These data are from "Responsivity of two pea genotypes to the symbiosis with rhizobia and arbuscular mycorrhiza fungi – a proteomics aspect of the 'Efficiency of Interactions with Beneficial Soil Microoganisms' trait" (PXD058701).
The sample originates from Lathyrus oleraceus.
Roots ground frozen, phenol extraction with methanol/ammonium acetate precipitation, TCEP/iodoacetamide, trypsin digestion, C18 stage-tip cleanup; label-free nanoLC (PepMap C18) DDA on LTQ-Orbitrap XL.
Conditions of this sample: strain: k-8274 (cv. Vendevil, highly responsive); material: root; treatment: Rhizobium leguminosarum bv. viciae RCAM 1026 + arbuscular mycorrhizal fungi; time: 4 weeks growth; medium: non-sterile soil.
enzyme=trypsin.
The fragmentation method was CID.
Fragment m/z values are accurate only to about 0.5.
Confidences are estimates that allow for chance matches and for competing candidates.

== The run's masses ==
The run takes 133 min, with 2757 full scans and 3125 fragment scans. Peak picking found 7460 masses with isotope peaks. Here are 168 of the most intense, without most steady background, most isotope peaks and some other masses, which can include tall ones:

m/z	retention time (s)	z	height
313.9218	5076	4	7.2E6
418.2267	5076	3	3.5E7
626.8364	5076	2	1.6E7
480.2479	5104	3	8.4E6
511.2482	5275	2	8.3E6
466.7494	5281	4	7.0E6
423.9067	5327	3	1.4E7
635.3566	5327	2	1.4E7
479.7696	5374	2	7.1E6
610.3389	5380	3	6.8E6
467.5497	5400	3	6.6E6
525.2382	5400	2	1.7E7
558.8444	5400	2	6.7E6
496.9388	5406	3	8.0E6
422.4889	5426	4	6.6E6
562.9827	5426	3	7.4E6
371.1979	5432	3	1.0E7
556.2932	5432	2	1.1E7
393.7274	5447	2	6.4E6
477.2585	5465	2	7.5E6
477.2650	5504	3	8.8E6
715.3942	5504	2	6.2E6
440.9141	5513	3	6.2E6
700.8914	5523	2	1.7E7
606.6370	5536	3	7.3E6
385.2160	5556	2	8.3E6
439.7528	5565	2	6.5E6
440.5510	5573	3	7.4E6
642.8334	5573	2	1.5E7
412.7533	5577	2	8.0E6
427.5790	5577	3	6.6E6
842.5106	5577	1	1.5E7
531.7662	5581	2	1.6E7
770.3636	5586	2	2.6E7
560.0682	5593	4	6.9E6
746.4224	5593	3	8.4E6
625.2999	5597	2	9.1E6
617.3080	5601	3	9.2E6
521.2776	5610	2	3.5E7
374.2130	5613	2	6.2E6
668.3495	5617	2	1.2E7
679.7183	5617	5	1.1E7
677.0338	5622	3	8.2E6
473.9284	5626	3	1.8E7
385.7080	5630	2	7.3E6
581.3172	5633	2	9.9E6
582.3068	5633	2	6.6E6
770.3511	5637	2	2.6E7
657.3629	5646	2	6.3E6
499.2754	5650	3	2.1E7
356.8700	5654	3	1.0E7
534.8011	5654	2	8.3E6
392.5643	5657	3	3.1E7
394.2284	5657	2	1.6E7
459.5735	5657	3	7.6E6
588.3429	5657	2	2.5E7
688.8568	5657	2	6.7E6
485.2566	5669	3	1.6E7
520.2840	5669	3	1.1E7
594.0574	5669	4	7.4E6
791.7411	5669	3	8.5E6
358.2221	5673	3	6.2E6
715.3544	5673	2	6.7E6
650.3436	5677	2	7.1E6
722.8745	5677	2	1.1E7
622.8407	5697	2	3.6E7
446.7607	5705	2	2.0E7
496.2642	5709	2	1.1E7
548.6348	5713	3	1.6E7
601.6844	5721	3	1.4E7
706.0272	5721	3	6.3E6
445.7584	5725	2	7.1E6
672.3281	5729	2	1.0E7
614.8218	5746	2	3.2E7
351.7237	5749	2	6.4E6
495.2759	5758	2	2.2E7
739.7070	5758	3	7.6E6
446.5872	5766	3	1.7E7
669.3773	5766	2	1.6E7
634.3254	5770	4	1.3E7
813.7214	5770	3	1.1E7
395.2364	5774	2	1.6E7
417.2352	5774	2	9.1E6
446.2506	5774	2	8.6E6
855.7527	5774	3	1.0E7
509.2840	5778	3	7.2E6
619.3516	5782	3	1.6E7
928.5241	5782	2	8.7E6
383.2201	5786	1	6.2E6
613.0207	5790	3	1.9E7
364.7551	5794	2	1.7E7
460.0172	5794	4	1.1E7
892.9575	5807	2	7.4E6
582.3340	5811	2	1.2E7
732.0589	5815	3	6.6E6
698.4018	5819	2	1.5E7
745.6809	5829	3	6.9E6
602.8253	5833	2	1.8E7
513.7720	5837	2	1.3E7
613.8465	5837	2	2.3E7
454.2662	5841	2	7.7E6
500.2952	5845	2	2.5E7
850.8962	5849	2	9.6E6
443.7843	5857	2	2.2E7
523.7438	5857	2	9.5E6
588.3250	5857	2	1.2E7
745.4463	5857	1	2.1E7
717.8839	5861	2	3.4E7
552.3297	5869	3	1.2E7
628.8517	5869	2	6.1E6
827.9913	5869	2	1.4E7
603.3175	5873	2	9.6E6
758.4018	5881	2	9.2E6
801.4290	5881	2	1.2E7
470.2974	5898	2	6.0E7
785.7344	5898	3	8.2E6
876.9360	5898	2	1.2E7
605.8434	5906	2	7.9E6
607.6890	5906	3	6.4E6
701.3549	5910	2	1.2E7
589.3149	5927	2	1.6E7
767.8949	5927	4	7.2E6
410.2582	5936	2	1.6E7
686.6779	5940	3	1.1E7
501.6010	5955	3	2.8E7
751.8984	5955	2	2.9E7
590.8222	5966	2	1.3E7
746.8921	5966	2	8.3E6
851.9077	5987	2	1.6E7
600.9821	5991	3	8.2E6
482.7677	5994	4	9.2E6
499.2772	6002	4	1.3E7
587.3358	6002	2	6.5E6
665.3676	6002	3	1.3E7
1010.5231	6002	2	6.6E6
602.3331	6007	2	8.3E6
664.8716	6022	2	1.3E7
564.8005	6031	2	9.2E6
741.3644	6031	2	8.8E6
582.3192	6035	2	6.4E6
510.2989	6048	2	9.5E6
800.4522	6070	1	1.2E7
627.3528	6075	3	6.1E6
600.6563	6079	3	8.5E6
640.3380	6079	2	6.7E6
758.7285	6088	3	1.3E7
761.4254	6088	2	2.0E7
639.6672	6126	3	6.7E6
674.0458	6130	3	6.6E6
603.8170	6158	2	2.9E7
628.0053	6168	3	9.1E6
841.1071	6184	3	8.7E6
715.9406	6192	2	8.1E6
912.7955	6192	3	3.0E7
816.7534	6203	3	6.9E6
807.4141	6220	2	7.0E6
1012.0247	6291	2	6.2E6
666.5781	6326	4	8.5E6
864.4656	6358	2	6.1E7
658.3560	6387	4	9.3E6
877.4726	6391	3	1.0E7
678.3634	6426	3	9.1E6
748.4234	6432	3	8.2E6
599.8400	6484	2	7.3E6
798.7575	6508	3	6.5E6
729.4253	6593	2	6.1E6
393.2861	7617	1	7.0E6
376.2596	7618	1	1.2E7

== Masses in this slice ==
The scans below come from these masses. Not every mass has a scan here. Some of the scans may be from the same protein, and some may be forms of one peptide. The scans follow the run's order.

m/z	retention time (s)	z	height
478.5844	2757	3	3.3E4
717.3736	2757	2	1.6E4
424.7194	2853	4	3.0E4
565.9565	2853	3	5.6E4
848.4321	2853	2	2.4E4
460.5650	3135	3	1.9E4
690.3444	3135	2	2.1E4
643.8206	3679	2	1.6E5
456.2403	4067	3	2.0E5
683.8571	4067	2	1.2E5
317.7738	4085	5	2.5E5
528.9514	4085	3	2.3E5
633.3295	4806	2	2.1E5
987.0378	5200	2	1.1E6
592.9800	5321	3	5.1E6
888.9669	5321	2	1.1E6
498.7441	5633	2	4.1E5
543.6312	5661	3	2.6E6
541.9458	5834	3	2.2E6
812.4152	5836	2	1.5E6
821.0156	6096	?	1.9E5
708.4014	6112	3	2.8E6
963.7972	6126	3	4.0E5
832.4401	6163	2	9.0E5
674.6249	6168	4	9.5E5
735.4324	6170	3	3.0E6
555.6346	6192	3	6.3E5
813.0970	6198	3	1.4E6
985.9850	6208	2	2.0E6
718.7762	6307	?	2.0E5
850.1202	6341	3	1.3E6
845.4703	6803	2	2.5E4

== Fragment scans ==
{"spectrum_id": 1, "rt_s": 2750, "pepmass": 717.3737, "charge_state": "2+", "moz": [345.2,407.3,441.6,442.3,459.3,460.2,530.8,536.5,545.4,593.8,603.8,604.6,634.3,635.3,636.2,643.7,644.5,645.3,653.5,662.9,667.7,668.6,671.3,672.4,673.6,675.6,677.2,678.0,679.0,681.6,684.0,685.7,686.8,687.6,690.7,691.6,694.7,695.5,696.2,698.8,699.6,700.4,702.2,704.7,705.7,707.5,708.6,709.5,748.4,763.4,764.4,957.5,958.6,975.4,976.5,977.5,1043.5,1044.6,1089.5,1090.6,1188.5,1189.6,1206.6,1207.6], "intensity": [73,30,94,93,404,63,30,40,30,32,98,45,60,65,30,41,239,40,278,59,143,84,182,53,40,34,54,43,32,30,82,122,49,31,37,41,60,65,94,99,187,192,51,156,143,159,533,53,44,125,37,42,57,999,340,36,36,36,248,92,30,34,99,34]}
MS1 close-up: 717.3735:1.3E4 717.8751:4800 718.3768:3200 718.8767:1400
Ranked matches:
1. VKYSREPDNPTK (confident, 99%)
Explained peaks:
- y3, 345.2
- y4, 459.3
- y10++, 603.8
- b5, 634.3
- b11++, 644.5
- y11++, 667.7
- y6, 671.3
- y6 isotope, 672.4
- precursor-H2O++, 708.6
- b6, 763.4
- b6 isotope, 764.4
- b8-H2O, 957.5
- b8, 975.4
- b8 isotope, 976.5
- y9, 1043.5
- b9, 1089.5
- b9 isotope, 1090.6
- y10-H2O, 1188.5
- y10-NH3, 1189.6
- y10, 1206.6
- y10 isotope, 1207.6

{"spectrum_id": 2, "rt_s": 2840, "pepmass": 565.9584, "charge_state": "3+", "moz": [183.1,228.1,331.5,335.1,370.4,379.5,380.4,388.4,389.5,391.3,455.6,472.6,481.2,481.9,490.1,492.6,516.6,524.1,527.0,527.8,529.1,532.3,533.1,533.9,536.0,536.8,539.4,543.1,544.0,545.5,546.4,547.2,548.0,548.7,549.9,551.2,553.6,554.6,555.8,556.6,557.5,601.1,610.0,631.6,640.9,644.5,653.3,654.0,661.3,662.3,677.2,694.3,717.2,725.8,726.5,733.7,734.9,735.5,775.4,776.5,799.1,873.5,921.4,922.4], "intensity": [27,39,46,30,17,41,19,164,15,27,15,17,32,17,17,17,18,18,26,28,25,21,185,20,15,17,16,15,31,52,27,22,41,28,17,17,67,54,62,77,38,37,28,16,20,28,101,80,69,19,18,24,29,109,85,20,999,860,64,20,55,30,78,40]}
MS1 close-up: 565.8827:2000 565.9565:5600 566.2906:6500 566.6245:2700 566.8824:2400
Ranked matches:
1. VKYSQEADNPTKSTK (confident, 99%)
Explained peaks:
- b2, 228.1
- y3, 335.1
- y7++, 388.4
- b3, 391.3
- y9++, 481.2
- y14+++, 533.1
- y11++, 610.0
- y12++, 653.3
- y6, 661.3
- y6 isotope, 662.3
- y13-H2O++, 725.8
- y13-NH3++, 726.5
- y13++, 734.9
- y14++, 799.1
- b8, 921.4
- b8 isotope, 922.4

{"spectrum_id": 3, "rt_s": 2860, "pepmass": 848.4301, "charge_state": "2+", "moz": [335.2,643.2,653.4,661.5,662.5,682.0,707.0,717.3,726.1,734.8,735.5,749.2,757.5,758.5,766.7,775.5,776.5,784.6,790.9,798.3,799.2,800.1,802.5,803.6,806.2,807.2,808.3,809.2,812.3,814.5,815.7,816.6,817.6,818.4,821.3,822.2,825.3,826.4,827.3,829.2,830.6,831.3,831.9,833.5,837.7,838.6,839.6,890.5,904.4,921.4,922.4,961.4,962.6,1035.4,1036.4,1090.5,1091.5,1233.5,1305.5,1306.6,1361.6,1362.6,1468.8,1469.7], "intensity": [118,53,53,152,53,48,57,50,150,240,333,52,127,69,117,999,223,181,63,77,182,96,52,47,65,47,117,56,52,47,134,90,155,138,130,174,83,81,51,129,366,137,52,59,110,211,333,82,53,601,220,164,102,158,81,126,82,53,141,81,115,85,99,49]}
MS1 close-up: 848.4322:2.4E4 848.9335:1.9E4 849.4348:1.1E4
Same neutral mass as scan 2, in a different charge state and at about the same time. Recurring here: scan 2's b8, y3, y6, y12++, y13++ and y14++.
Ranked matches:
1. VKYSQEADNPTKSTK (confident, 99%)
Explained peaks:
- y3, 335.2
- y6-H2O, 643.2
- y12++, 653.4
- y6, 661.5
- y6 isotope, 662.5
- b6-H2O, 717.3
- y13++, 734.8
- b6, 735.5
- y7, 775.5
- y7 isotope, 776.5
- y14++, 799.2
- b7, 806.2
- precursor-H2O++, 839.6
- y8, 890.5
- b8-NH3, 904.4
- b8, 921.4
- b8 isotope, 922.4
- y9, 961.4
- y9 isotope, 962.6
- b9, 1035.4
- b9 isotope, 1036.4
- y10, 1090.5
- y10 isotope, 1091.5
- b11, 1233.5
- y12, 1305.5
- y12 isotope, 1306.6
- b12, 1361.6
- b12 isotope, 1362.6
- y13, 1468.8
- y13 isotope, 1469.7

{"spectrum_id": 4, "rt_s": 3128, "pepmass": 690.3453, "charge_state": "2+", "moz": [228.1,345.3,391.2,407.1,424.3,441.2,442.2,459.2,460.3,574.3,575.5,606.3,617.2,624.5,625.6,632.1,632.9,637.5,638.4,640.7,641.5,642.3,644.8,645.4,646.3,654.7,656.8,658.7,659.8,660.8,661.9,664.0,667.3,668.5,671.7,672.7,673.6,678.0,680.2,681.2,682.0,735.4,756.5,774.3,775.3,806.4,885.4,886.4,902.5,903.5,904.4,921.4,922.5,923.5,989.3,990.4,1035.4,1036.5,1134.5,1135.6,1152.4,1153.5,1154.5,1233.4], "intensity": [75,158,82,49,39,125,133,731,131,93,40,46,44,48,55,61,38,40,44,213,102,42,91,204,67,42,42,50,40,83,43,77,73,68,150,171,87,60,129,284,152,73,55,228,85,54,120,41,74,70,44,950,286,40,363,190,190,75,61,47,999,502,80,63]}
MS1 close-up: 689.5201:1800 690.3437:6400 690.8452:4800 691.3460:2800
Against scan 3, this peptide measures about 316.17 Da lighter. Recurring here: that scan's b6, b7, b8, b9 and b11. Moved by the same mass: scan 3's y6 to 345.3 (y3 here), y7 to 459.2 (y4 here), y8 to 574.3 (y5 here), y9 to 645.4 (y6 here), y10 to 774.3 (y7 here).
Ranked matches:
1. VKYSQEADNPTK (confident, 99%)
Explained peaks:
- b2, 228.1
- y3, 345.3
- b3, 391.2
- y4-H2O, 441.2
- y4-NH3, 442.2
- y4, 459.2
- y4 isotope, 460.3
- y5, 574.3
- b5, 606.3
- y11++, 640.7
- y6, 645.4
- y6 isotope, 646.3
- precursor-H2O++, 681.2
- b6, 735.4
- y7, 774.3
- y7 isotope, 775.3
- b7, 806.4
- y8-NH3, 885.4
- y8-NH3 isotope, 886.4
- y8, 902.5
- b8, 921.4
- b8 isotope, 922.5
- y9, 989.3
- y9 isotope, 990.4
- b9, 1035.4
- b9 isotope, 1036.5
- y10-H2O, 1134.5
- y10-H2O isotope, 1135.6
- y10, 1152.4
- y10 isotope, 1153.5
- b11, 1233.4

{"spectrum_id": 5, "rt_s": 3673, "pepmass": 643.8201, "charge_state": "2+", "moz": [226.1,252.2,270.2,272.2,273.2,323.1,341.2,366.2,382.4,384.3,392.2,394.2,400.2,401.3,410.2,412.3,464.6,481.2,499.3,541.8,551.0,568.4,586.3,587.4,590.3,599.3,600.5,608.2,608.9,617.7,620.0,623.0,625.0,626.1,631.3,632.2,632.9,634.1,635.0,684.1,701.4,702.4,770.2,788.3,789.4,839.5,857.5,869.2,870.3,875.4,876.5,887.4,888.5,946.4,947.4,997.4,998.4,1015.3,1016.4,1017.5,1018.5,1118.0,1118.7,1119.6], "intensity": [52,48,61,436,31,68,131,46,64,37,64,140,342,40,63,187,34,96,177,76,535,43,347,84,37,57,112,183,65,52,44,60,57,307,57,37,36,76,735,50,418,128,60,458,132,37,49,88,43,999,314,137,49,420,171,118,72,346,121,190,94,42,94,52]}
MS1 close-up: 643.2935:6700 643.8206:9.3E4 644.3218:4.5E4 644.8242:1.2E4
Ranked matches:
1. APTAASSDSVQPR (confident, 99%)
Explained peaks:
- b3-H2O, 252.2
- b3, 270.2
- y2, 272.2
- b4-H2O, 323.1
- b4, 341.2
- a5, 384.3
- b5-H2O, 394.2
- y3, 400.2
- y3 isotope, 401.3
- b5, 412.3
- b6-H2O or y4-H2O, 481.2
- y4, 499.3
- y11-H2O++, 551.0
- y5 or b7, 586.3
- y12++, 608.2
- precursor-H2O++, 635.0
- y6, 701.4
- y6 isotope, 702.4
- y7, 788.3
- y7 isotope, 789.4
- y8-H2O, 857.5
- y8, 875.4
- y8 isotope, 876.5
- b10, 887.4
- b10 isotope, 888.5
- y9, 946.4
- y9 isotope, 947.4
- b11-H2O, 997.4
- b11, 1015.3
- b11 isotope, 1016.4
- y10, 1017.5
- y10 isotope, 1018.5
- y11, 1118.7
- y11 isotope, 1119.6

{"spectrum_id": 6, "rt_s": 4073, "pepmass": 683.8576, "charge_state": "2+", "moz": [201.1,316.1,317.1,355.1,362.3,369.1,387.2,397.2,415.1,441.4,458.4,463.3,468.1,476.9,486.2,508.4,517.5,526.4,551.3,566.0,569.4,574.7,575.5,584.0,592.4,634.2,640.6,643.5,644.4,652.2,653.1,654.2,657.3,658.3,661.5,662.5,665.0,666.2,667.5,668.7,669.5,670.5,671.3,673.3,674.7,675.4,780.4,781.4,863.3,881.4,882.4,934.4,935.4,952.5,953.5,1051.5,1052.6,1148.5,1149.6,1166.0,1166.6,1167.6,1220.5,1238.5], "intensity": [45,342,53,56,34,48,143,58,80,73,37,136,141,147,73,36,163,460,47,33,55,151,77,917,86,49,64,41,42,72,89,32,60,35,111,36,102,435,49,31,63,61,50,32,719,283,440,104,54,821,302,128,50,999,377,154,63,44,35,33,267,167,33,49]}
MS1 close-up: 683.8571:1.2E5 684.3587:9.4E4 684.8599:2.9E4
Ranked matches:
1. SIDVATTSETSKK (confident, 99%)
Explained peaks:
- b2, 201.1
- b3, 316.1
- y3, 362.3
- a4, 387.2
- b4-H2O, 397.2
- b4, 415.1
- y8++, 441.4
- y4, 463.3
- b5-H2O or y9-H2O++, 468.1
- y9++, 476.9
- b5, 486.2
- y10-H2O++, 517.5
- y10++, 526.4
- b6-H2O, 569.4
- y11-H2O++, 574.7
- y11++, 584.0
- y5, 592.4
- precursor-H2O++, 674.7
- y7, 780.4
- y7 isotope, 781.4
- y8, 881.4
- y8 isotope, 882.4
- y9-H2O, 934.4
- y9, 952.5
- y9 isotope, 953.5
- y10, 1051.5
- y10 isotope, 1052.6
- y11-H2O, 1148.5
- y11, 1166.6
- y11 isotope, 1167.6
- b12, 1220.5

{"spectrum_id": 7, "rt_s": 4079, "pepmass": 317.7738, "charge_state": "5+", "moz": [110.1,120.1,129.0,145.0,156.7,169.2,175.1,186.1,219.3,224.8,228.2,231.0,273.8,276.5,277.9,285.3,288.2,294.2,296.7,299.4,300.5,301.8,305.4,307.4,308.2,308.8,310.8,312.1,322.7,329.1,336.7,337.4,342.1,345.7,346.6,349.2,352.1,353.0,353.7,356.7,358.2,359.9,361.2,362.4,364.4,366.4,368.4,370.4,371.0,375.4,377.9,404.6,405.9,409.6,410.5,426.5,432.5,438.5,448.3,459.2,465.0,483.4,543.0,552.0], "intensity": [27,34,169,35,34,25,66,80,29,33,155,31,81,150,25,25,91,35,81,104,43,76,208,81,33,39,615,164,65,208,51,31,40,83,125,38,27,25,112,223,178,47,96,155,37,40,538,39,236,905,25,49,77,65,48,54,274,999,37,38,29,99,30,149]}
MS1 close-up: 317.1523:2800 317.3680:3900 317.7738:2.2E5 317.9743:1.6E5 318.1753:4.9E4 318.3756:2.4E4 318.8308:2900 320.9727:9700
Ranked matches:
1. SGKPLHFKGSSFHR (confident, 99%)
Explained peaks:
- immonium H, 110.1
- immonium F, 120.1
- b2, 145.0
- y1, 175.1
- y4++ or y7+++, 273.8
- b8+++, 299.4
- b6++, 310.8
- y6++, 345.7
- y9+++, 368.4
- b7-H2O++, 375.4
- y11+++, 438.5
- y3, 459.2
- y8++ or b5, 483.4
- y9++, 552.0

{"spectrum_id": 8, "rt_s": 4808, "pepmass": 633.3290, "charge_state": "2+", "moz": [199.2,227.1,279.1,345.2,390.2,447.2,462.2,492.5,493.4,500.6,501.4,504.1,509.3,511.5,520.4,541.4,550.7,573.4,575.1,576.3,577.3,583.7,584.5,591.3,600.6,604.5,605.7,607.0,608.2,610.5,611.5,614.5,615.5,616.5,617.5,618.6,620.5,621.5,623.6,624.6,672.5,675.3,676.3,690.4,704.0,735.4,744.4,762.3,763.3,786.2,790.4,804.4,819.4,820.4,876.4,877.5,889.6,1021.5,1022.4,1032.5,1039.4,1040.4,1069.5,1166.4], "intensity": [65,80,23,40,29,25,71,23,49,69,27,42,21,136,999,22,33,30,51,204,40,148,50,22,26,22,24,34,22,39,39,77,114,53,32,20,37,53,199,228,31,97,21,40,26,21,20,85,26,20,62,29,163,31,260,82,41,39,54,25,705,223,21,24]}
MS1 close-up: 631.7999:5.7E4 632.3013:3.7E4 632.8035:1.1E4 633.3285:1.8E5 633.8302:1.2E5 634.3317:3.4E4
Ranked matches:
1. IIYGGSVNGGNSK (confident, 99%)
Explained peaks:
- a2, 199.2
- b2, 227.1
- b3, 390.2
- b4, 447.2
- y5, 462.2
- y11-H2O++, 511.5
- y11++, 520.4
- y6, 576.3
- y6 isotope, 577.3
- b6, 591.3
- precursor-H2O++, 624.6
- y7, 675.3
- y7 isotope, 676.3
- b7, 690.4
- y8-H2O, 744.4
- y8, 762.3
- y8 isotope, 763.3
- b8, 804.4
- y9, 819.4
- y9 isotope, 820.4
- y10, 876.4
- y10 isotope, 877.5
- y11-H2O, 1021.5
- y11-NH3, 1022.4
- b11, 1032.5
- y11, 1039.4
- y11 isotope, 1040.4

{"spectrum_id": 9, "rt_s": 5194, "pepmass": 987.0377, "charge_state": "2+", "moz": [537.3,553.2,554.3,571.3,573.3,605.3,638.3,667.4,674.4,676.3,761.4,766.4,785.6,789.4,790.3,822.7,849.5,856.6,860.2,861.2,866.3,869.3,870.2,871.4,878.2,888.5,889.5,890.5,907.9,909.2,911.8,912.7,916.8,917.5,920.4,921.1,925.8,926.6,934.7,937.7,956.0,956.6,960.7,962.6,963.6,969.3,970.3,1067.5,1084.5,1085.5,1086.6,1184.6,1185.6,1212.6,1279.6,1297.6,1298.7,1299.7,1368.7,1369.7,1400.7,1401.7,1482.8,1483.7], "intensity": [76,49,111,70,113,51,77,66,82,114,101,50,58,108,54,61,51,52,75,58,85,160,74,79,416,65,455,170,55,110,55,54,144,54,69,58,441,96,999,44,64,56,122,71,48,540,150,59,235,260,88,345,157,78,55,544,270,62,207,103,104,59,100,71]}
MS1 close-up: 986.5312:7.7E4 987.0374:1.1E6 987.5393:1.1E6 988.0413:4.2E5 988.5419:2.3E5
Ranked matches:
1. VGSGSGKTSKPVVIANSGQLS (confident, 99%)
Explained peaks:
- b7, 573.3
- y6, 605.3
- b8, 674.4
- y7, 676.3
- b9, 761.4
- y8, 789.4
- y8 isotope, 790.3
- b19++, 878.2
- y9, 888.5
- b10, 889.5
- b10 isotope, 890.5
- y19++, 909.2
- b20++, 934.7
- y11, 1084.5
- b12, 1085.5
- b12 isotope, 1086.6
- b13, 1184.6
- b13 isotope, 1185.6
- y12, 1212.6
- b14-H2O, 1279.6
- b14, 1297.6
- b14 isotope, 1298.7
- b15, 1368.7
- b15 isotope, 1369.7
- y14, 1400.7
- y14 isotope, 1401.7
- b16, 1482.8
- b16 isotope, 1483.7

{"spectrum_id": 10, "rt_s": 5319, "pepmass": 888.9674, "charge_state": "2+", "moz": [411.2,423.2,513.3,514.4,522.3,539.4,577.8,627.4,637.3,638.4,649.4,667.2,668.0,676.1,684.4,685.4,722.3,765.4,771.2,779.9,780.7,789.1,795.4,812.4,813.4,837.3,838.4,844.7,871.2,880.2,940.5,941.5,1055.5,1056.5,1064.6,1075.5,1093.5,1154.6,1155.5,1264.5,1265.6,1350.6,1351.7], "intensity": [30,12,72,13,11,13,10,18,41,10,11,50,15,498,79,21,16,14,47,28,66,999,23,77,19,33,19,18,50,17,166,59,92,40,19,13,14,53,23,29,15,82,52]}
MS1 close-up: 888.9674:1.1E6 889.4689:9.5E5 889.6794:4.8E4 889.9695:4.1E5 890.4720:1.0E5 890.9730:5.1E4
Ranked matches:
1. AEPEPVVDKQGNPLQR (confident, 99%)
Explained peaks:
- y4, 513.3
- y4 isotope, 514.4
- y6-NH3, 667.2
- y6-NH3 isotope, 668.0
- y12++, 676.1
- y6, 684.4
- y6 isotope, 685.4
- b7, 722.3
- y14-H2O++, 779.9
- y14++, 789.1
- y7-NH3, 795.4
- y7, 812.4
- y7 isotope, 813.4
- b8, 837.3
- b8 isotope, 838.4
- y8, 940.5
- y8 isotope, 941.5
- y9, 1055.5
- y9 isotope, 1056.5
- b10-H2O, 1075.5
- b10, 1093.5
- y10, 1154.6
- y10 isotope, 1155.5
- b12, 1264.5
- b12 isotope, 1265.6
- y12, 1350.6
- y12 isotope, 1351.7

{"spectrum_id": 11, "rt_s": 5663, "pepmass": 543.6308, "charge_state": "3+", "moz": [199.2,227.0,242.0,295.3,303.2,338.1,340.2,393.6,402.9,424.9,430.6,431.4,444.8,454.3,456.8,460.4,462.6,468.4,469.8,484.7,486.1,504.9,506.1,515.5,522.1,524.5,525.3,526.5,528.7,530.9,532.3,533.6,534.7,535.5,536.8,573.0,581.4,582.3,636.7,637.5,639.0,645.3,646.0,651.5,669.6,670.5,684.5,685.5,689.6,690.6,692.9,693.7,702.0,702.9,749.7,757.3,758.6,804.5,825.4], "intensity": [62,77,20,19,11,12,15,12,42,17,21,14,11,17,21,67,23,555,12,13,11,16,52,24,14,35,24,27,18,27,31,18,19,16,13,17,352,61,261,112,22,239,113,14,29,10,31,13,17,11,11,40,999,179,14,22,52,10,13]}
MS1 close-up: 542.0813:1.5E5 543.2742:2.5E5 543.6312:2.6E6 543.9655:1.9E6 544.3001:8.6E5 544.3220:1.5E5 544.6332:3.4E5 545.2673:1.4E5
Ranked matches:
1. LLIQNQDEMIKAGR (confident, 99%)
Explained peaks:
- a2, 199.2
- b2, 227.0
- y7++, 402.9
- y8++, 460.4
- b4 or y12+++, 468.4
- y9++, 524.5
- y10++, 581.4
- y11-H2O++ or y11-NH3++, 636.7
- y11++, 645.3
- y12++, 702.0
- y13++, 758.6

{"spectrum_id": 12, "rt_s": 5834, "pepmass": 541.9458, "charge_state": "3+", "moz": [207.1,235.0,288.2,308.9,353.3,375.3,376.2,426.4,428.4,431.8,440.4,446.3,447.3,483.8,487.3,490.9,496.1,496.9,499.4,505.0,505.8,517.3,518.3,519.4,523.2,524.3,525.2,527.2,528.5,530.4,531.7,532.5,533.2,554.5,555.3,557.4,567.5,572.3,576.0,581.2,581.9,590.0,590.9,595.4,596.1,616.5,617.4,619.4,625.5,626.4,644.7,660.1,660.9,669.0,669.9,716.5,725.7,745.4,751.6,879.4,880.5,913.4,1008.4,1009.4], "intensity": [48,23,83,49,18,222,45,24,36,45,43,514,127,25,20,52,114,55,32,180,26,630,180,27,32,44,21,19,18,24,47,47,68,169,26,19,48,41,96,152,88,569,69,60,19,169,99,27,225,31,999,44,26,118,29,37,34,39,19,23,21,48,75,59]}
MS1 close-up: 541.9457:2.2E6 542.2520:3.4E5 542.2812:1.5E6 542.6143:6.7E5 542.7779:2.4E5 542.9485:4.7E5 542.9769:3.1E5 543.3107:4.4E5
Ranked matches:
1. WVHDNVGAEVAASLR (confident, 99%)
Explained peaks:
- y2, 288.2
- y3, 375.3
- b8++, 440.4
- y4, 446.3
- y4 isotope, 447.3
- b9-H2O++ or b9-NH3++, 496.1
- y5-H2O, 499.4
- b9++, 505.0
- y5, 517.3
- y5 isotope, 518.3
- b10++, 554.5
- b11-H2O++ or b11-NH3++, 581.2
- b11++, 590.0
- y6 or b12-H2O++, 616.5
- b12++, 625.5
- b13++, 669.0
- y7, 745.4
- b8, 879.4
- b9, 1008.4
- b9 isotope, 1009.4

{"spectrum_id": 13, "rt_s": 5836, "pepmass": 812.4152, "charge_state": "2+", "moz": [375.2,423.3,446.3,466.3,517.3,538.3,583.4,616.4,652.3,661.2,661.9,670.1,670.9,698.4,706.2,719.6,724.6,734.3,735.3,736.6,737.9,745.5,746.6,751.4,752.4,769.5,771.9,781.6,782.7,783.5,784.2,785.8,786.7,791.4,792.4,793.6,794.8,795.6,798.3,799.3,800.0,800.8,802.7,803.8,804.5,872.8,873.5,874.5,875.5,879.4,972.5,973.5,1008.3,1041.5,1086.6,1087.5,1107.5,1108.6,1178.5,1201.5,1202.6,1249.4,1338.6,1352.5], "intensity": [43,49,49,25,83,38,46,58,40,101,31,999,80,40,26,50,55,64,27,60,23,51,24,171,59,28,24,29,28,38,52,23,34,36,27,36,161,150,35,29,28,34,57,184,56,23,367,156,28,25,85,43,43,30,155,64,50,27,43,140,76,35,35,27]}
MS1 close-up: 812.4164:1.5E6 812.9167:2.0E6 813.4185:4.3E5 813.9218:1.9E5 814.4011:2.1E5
The same neutral mass as scan 12, at another charge and at about the same time. Shared peaks include scan 12's b8, y3, y4, y5 and y7.
Ranked matches:
1. WVHDNVGAEVAASLR (confident, 99%)
Explained peaks:
- y3, 375.2
- b3, 423.3
- y4, 446.3
- y5, 517.3
- b4, 538.3
- y6, 616.4
- b5, 652.3
- y13++, 670.1
- b6-NH3, 734.3
- b6-NH3 isotope, 735.3
- y7, 745.5
- y7 isotope, 746.6
- b6, 751.4
- b6 isotope, 752.4
- b7-NH3, 791.4
- y9, 873.5
- y9 isotope, 874.5
- b8, 879.4
- y10, 972.5
- y10 isotope, 973.5
- y11, 1086.6
- y11 isotope, 1087.5
- b10, 1107.5
- b10 isotope, 1108.6
- b11, 1178.5
- y12, 1201.5
- y12 isotope, 1202.6
- y13, 1338.6

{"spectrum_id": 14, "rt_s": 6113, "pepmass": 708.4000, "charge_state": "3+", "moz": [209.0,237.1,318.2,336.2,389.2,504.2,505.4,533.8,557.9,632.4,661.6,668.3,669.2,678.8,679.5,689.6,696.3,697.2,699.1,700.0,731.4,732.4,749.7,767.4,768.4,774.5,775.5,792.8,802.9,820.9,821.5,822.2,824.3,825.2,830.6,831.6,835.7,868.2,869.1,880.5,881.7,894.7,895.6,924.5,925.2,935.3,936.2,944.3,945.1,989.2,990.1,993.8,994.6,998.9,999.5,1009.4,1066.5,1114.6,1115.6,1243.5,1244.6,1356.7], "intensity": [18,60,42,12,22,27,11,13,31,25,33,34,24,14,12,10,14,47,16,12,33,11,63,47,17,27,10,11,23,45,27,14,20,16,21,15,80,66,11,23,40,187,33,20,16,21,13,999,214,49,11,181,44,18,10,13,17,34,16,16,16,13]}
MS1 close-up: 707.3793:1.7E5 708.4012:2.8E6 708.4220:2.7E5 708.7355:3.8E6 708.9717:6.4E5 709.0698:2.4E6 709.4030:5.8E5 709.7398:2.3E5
Ranked matches:
1. HVVFGQVIEGLNVVKDIEK (confident, 99%)
Explained peaks:
- b2, 237.1
- b3-H2O, 318.2
- y3, 389.2
- y4, 504.2
- y4 isotope, 505.4
- y10++, 557.9
- y5, 632.4
- b6, 668.3
- y6, 731.4
- y6 isotope, 732.4
- b7, 767.4
- b7 isotope, 768.4
- y15++, 820.9
- b16++, 868.2
- b8, 880.5
- y16++, 894.7
- y17++, 944.3
- b18++, 989.2
- y18++, 993.8
- y10, 1114.6
- y10 isotope, 1115.6

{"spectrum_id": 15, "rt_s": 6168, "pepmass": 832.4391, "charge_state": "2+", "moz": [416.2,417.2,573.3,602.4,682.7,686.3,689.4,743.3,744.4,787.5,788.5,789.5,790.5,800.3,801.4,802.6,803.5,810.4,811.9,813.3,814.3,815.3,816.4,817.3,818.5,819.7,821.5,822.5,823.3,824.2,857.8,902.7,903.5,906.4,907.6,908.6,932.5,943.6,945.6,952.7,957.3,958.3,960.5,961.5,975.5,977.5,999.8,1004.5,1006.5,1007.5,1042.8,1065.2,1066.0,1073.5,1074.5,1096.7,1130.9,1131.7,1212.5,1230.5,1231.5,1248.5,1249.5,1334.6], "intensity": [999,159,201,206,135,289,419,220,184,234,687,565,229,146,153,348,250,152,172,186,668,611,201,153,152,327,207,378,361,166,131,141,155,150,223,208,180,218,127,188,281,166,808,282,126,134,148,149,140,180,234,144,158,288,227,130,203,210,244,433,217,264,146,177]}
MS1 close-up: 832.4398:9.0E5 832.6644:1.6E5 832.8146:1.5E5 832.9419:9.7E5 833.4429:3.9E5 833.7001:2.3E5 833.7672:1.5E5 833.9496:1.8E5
Ranked matches:
1. TPMGGFLGTLSSVPATK (confident, 99%)
Explained peaks:
- y4, 416.2
- y4 isotope, 417.2
- b6-H2O, 573.3
- y6, 602.4
- b7-H2O, 686.3
- y7, 689.4
- b8-H2O, 743.3
- y8, 802.6
- y9, 903.5
- y10, 960.5
- y10 isotope, 961.5
- b10, 975.5
- y11, 1073.5
- y11 isotope, 1074.5
- b13, 1248.5
- b13 isotope, 1249.5
- y14, 1334.6

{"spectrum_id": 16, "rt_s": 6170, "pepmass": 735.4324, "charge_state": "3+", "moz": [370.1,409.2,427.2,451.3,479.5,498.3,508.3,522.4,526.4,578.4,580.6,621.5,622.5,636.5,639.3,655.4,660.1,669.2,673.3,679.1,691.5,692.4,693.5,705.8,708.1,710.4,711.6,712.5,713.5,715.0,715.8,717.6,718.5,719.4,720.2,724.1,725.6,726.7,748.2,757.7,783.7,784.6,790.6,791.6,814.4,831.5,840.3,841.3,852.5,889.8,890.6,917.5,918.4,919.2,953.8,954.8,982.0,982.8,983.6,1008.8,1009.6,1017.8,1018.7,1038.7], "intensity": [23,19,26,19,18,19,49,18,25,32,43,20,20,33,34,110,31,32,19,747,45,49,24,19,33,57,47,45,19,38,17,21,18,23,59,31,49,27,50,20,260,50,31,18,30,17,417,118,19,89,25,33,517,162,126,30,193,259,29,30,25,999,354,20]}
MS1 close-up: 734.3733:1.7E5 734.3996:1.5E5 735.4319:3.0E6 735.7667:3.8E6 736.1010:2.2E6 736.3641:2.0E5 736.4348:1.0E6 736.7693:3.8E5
Ranked matches:
1. AVAGAGVLAGYDKLQVLVFGKK (confident, 99%)
Explained peaks:
- b5, 370.1
- b6, 427.2
- b7-H2O, 508.3
- b7, 526.4
- y5, 578.4
- b8, 639.3
- y19+++, 655.4
- y20+++, 679.1
- y6, 691.5
- b9-H2O, 692.4
- b9-H2O isotope, 693.5
- b9, 710.4
- y12++, 719.4
- y14++, 783.7
- y7, 790.6
- y7 isotope, 791.6
- y15++, 840.3
- y16++, 889.8
- y17++ or y8, 918.4
- y18++, 953.8
- y19++, 982.0
- y20++, 1017.8

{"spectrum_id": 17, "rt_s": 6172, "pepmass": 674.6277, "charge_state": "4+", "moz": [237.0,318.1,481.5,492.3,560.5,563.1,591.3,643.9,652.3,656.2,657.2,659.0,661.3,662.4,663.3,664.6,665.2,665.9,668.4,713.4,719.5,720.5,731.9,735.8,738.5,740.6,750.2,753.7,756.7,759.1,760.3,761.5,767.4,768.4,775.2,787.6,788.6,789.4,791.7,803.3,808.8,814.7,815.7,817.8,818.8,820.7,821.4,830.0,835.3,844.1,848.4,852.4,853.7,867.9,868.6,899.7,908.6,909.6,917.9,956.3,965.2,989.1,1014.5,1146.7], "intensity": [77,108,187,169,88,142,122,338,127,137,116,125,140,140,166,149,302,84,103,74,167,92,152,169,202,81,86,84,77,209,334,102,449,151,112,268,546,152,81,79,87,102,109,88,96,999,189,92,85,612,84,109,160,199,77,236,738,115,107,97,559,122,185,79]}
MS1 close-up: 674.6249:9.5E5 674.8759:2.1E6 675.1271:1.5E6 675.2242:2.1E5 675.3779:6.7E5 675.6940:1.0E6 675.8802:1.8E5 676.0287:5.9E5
Compared with scan 14, the neutral mass is about 572.30 Da heavier. The peaks in common include that scan's b2, b6, b7, b16++ and b18++. Shifted by that mass, divided by the ion's charge: that scan's y10++ to 844.1 (y17++ here).
Ranked matches:
1. HVVFGQVIEGLNVVKDIEKVGSGSGK (confident, 99%)
Explained peaks:
- b2, 237.0
- y10++, 481.5
- y6, 492.3
- y7, 591.3
- y19+++, 643.9
- y13++, 652.3
- b6, 668.4
- y8, 719.5
- y8 isotope, 720.5
- y15++, 759.1
- b7, 767.4
- b7 isotope, 768.4
- y23+++, 787.6
- y16++, 815.7
- y24+++, 820.7
- y17++, 844.1
- y9, 848.4
- y25+++, 853.7
- b16++, 867.9
- y18++, 908.6
- y19++, 965.2
- b18++, 989.1
- y20++, 1014.5

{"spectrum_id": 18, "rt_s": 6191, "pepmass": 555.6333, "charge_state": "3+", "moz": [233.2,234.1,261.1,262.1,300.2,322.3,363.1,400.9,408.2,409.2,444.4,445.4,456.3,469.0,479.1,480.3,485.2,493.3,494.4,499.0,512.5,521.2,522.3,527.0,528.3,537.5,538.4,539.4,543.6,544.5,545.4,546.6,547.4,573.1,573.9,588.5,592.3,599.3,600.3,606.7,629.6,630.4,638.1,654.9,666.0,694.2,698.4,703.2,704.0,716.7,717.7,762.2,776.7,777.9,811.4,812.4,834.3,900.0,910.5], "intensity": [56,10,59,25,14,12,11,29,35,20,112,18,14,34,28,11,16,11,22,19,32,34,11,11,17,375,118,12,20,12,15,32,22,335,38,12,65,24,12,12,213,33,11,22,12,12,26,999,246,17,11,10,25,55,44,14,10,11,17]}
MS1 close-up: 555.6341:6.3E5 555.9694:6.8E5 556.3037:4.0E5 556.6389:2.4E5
Ranked matches:
1. IFFIAWSPDTGRVR (probable, 95%)
Explained peaks:
- a2, 233.2
- b2, 261.1
- y7++, 400.9
- b3, 408.2
- y8++, 444.4
- b4, 521.2
- b4 isotope, 522.3
- y9++, 537.5
- y10++, 573.1
- b5, 592.3
- y11++, 629.6
- y12++ or y6, 703.2

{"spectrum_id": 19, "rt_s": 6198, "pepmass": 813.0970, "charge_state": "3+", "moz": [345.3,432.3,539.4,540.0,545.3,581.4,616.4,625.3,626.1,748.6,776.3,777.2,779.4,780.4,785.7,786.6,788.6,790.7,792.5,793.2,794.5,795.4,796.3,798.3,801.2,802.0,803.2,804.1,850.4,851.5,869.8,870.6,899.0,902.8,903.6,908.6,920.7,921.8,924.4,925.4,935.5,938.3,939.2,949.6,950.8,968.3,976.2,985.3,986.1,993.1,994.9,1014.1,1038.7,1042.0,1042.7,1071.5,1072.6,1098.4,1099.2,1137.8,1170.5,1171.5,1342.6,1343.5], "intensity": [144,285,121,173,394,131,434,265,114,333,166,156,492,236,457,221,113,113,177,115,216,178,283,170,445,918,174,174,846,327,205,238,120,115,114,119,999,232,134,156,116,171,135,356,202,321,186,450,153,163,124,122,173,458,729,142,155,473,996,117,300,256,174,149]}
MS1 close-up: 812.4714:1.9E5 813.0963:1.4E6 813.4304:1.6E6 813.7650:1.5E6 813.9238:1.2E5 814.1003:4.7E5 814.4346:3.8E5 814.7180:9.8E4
Ranked matches:
1. QLLNETNEFVGDKVAYALSLGR (confident, 99%)
Explained peaks:
- y3, 345.3
- y4, 432.3
- y10++, 539.4
- y5, 545.3
- y6, 616.4
- y12++, 625.3
- y14++, 748.6
- y7, 779.4
- y7 isotope, 780.4
- b14++, 794.5
- y15-H2O++, 804.1
- y8, 850.4
- y8 isotope, 851.5
- y17++, 920.7
- b8-H2O, 924.4
- b8-NH3, 925.4
- y9, 949.6
- y18-H2O++, 976.2
- y18++, 985.3
- y19++, 1042.0
- b9-H2O, 1071.5
- y20++, 1098.4
- b10-H2O, 1170.5

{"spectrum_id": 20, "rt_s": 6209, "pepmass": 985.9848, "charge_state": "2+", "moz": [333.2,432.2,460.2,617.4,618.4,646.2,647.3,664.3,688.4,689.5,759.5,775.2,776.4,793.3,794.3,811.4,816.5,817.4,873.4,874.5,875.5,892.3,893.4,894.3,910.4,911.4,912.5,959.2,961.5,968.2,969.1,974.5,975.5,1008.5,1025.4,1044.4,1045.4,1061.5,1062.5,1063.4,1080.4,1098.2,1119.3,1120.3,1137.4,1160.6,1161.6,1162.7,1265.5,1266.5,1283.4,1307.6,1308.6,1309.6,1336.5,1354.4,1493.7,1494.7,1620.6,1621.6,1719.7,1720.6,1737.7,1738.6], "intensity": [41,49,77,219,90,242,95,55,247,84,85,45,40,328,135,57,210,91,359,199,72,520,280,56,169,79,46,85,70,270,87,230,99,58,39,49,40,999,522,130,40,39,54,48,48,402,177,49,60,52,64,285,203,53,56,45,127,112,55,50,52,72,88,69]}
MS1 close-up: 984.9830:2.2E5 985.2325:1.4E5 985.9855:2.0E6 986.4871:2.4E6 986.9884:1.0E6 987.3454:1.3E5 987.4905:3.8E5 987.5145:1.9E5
Ranked matches:
1. EGSGFWFVSTGGAAGNLVSK (confident, 99%)
Explained peaks:
- y3, 333.2
- b5-H2O, 460.2
- y6, 617.4
- y6 isotope, 618.4
- b6-H2O, 646.2
- b6-H2O isotope, 647.3
- b6, 664.3
- y7, 688.4
- y7 isotope, 689.5
- y8, 759.5
- b7-H2O, 793.3
- b7-H2O isotope, 794.3
- b7, 811.4
- y9, 816.5
- y9 isotope, 817.4
- y10, 873.4
- y10 isotope, 874.5
- b8-H2O, 892.3
- b8-H2O isotope, 893.4
- b8, 910.4
- b8 isotope, 911.4
- y11, 974.5
- y11 isotope, 975.5
- y12-NH3, 1044.4
- y12-NH3 isotope, 1045.4
- y12, 1061.5
- y12 isotope, 1062.5
- b10-H2O, 1080.4
- b11-H2O, 1137.4
- y13, 1160.6
- y13 isotope, 1161.6
- b13-H2O, 1265.5
- b13, 1283.4
- y14, 1307.6
- y14 isotope, 1308.6
- b14-H2O, 1336.5
- b14, 1354.4
- y15, 1493.7
- y15 isotope, 1494.7
- b17-H2O, 1620.6
- b18-H2O, 1719.7
- b18-NH3, 1720.6
- b18, 1737.7
- b18 isotope, 1738.6

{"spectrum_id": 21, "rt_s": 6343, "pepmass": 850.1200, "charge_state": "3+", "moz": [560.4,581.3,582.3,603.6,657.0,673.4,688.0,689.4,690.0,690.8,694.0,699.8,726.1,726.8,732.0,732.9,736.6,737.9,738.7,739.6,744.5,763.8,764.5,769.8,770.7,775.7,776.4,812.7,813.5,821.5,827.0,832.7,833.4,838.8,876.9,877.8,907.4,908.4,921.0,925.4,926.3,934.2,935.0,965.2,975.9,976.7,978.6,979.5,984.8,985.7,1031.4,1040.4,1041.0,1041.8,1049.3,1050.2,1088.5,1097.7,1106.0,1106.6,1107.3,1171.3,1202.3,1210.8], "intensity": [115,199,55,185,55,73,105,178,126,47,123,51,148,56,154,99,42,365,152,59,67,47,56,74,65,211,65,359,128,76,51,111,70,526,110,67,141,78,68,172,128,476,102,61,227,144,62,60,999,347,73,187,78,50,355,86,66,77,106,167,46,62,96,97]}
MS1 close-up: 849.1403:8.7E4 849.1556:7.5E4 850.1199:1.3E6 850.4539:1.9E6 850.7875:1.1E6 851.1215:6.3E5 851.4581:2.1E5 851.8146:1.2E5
Ranked matches:
1. [-17.0265]-QLLNETNEFVGDKVAYALSLGRK (confident, 99%)
Explained peaks:
- y5, 560.4
- b5, 581.3
- b5 isotope, 582.3
- y11++, 603.6
- y6, 673.4
- y13++, 689.4
- y20+++, 737.9
- y7, 744.5
- y21+++, 775.7
- y15++, 812.7
- b15++, 821.5
- y16++, 876.9
- y8 or b8-H2O, 907.4
- b8, 925.4
- b8 isotope, 926.3
- y17++, 934.2
- y9, 978.6
- y18++, 984.8
- y19++, 1049.3
- y20++, 1106.0

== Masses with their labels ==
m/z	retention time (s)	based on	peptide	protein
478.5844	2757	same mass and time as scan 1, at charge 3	VKYSREPDNPTK	a variant or close relative of 60S ribosomal protein L17B (A0A9D4WR25)
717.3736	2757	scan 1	VKYSREPDNPTK	a variant or close relative of 60S ribosomal protein L17B (A0A9D4WR25)
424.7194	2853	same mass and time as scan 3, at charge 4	VKYSQEADNPTKSTK	60S ribosomal protein L17B (A0A9D4WR25)
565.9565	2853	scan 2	VKYSQEADNPTKSTK	60S ribosomal protein L17B (A0A9D4WR25)
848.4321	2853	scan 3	VKYSQEADNPTKSTK	60S ribosomal protein L17B (A0A9D4WR25)
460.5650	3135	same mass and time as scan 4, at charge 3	VKYSQEADNPTK	60S ribosomal protein L17B (A0A9D4WR25)
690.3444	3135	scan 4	VKYSQEADNPTK	60S ribosomal protein L17B (A0A9D4WR25)
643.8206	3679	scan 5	APTAASSDSVQPR	Aspartate transaminase aat1 (A0A9D4Y404)
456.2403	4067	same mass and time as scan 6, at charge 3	SIDVATTSETSKK	NAD(P)H dehydrogenase (quinone) (A0A9D4ZWQ6)
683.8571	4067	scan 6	SIDVATTSETSKK	NAD(P)H dehydrogenase (quinone) (A0A9D4ZWQ6)
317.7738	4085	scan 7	SGKPLHFKGSSFHR	Peptidyl-prolyl cis-trans isomerase (A0A9D4VQB0)
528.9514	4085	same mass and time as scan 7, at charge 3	SGKPLHFKGSSFHR	Peptidyl-prolyl cis-trans isomerase (A0A9D4VQB0)
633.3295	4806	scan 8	IIYGGSVNGGNSK	Triose-phosphate isomerase (A0A9D5ANH2)
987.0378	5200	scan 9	VGSGSGKTSKPVVIANSGQLS	Peptidyl-prolyl cis-trans isomerase (A0A9D4VQB0)
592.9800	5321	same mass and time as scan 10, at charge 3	AEPEPVVDKQGNPLQR	Uncharacterized protein (A0A9D5ADD6)
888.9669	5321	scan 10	AEPEPVVDKQGNPLQR	Uncharacterized protein (A0A9D5ADD6)
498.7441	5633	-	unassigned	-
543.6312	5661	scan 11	LLIQNQDEMIKAGR	ADP/ATP translocase (A0A9D5AIV8)
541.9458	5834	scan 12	WVHDNVGAEVAASLR	Triose-phosphate isomerase (A0A9D5ANH2)
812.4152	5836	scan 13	WVHDNVGAEVAASLR	Triose-phosphate isomerase (A0A9D5ANH2)
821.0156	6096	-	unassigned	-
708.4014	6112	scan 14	HVVFGQVIEGLNVVKDIEK	Peptidyl-prolyl cis-trans isomerase (A0A9D4VQB0)
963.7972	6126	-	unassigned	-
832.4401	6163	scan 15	TPMGGFLGTLSSVPATK	Aspartate transaminase aat1 (A0A9D4Y404)
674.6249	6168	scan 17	HVVFGQVIEGLNVVKDIEKVGSGSGK	Peptidyl-prolyl cis-trans isomerase (A0A9D4VQB0)
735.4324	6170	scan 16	AVAGAGVLAGYDKLQVLVFGKK	ADP/ATP translocase (A0A9D5AIV8)
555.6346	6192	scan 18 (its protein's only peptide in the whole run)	IFFIAWSPDTGRVR	Actin-depolymerizing factor 3 (A0A9D4VK68) (rests on one peptide)
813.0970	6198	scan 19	QLLNETNEFVGDKVAYALSLGR	Triose-phosphate isomerase (A0A9D5ANH2)
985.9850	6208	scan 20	EGSGFWFVSTGGAAGNLVSK	Uncharacterized protein (A0A9D5ADD6)
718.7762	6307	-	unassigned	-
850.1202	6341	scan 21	[-17.0265]-QLLNETNEFVGDKVAYALSLGRK	Triose-phosphate isomerase (A0A9D5ANH2)
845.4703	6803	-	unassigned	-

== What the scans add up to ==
- Scans 1, 2, 3 and 4: 3 peptides of 60S ribosomal protein L17B (KIW84_052879, A0A9D4WR25) or of its close relatives.
- Scans 5 and 15: 2 peptides of Aspartate transaminase aat1 (KIW84_020062, A0A9D4Y404). These scans cover residues 2-14 and 24-40 of its 406 residues.
- Scans 7, 9, 14 and 17: 4 peptides of Peptidyl-prolyl cis-trans isomerase (KIW84_074055, A0A9D4VQB0). These scans cover residues 49-62 and 133-172 of its 172 residues.
- Scans 8, 12, 13, 19 and 21: 4 peptides of Triose-phosphate isomerase (KIW84_057850, A0A9D5ANH2). These scans cover residues 101-123 and 192-219 of its 252 residues.
- Scans 10 and 20: 2 peptides of Uncharacterized protein (KIW84_051073, A0A9D5ADD6). These scans cover residues 25-40 and 119-138 of its 208 residues.
- Scans 11 and 16: 2 peptides of ADP/ATP translocase (KIW84_055775, A0A9D5AIV8). These scans cover residues 106-119 and 353-374 of its 380 residues.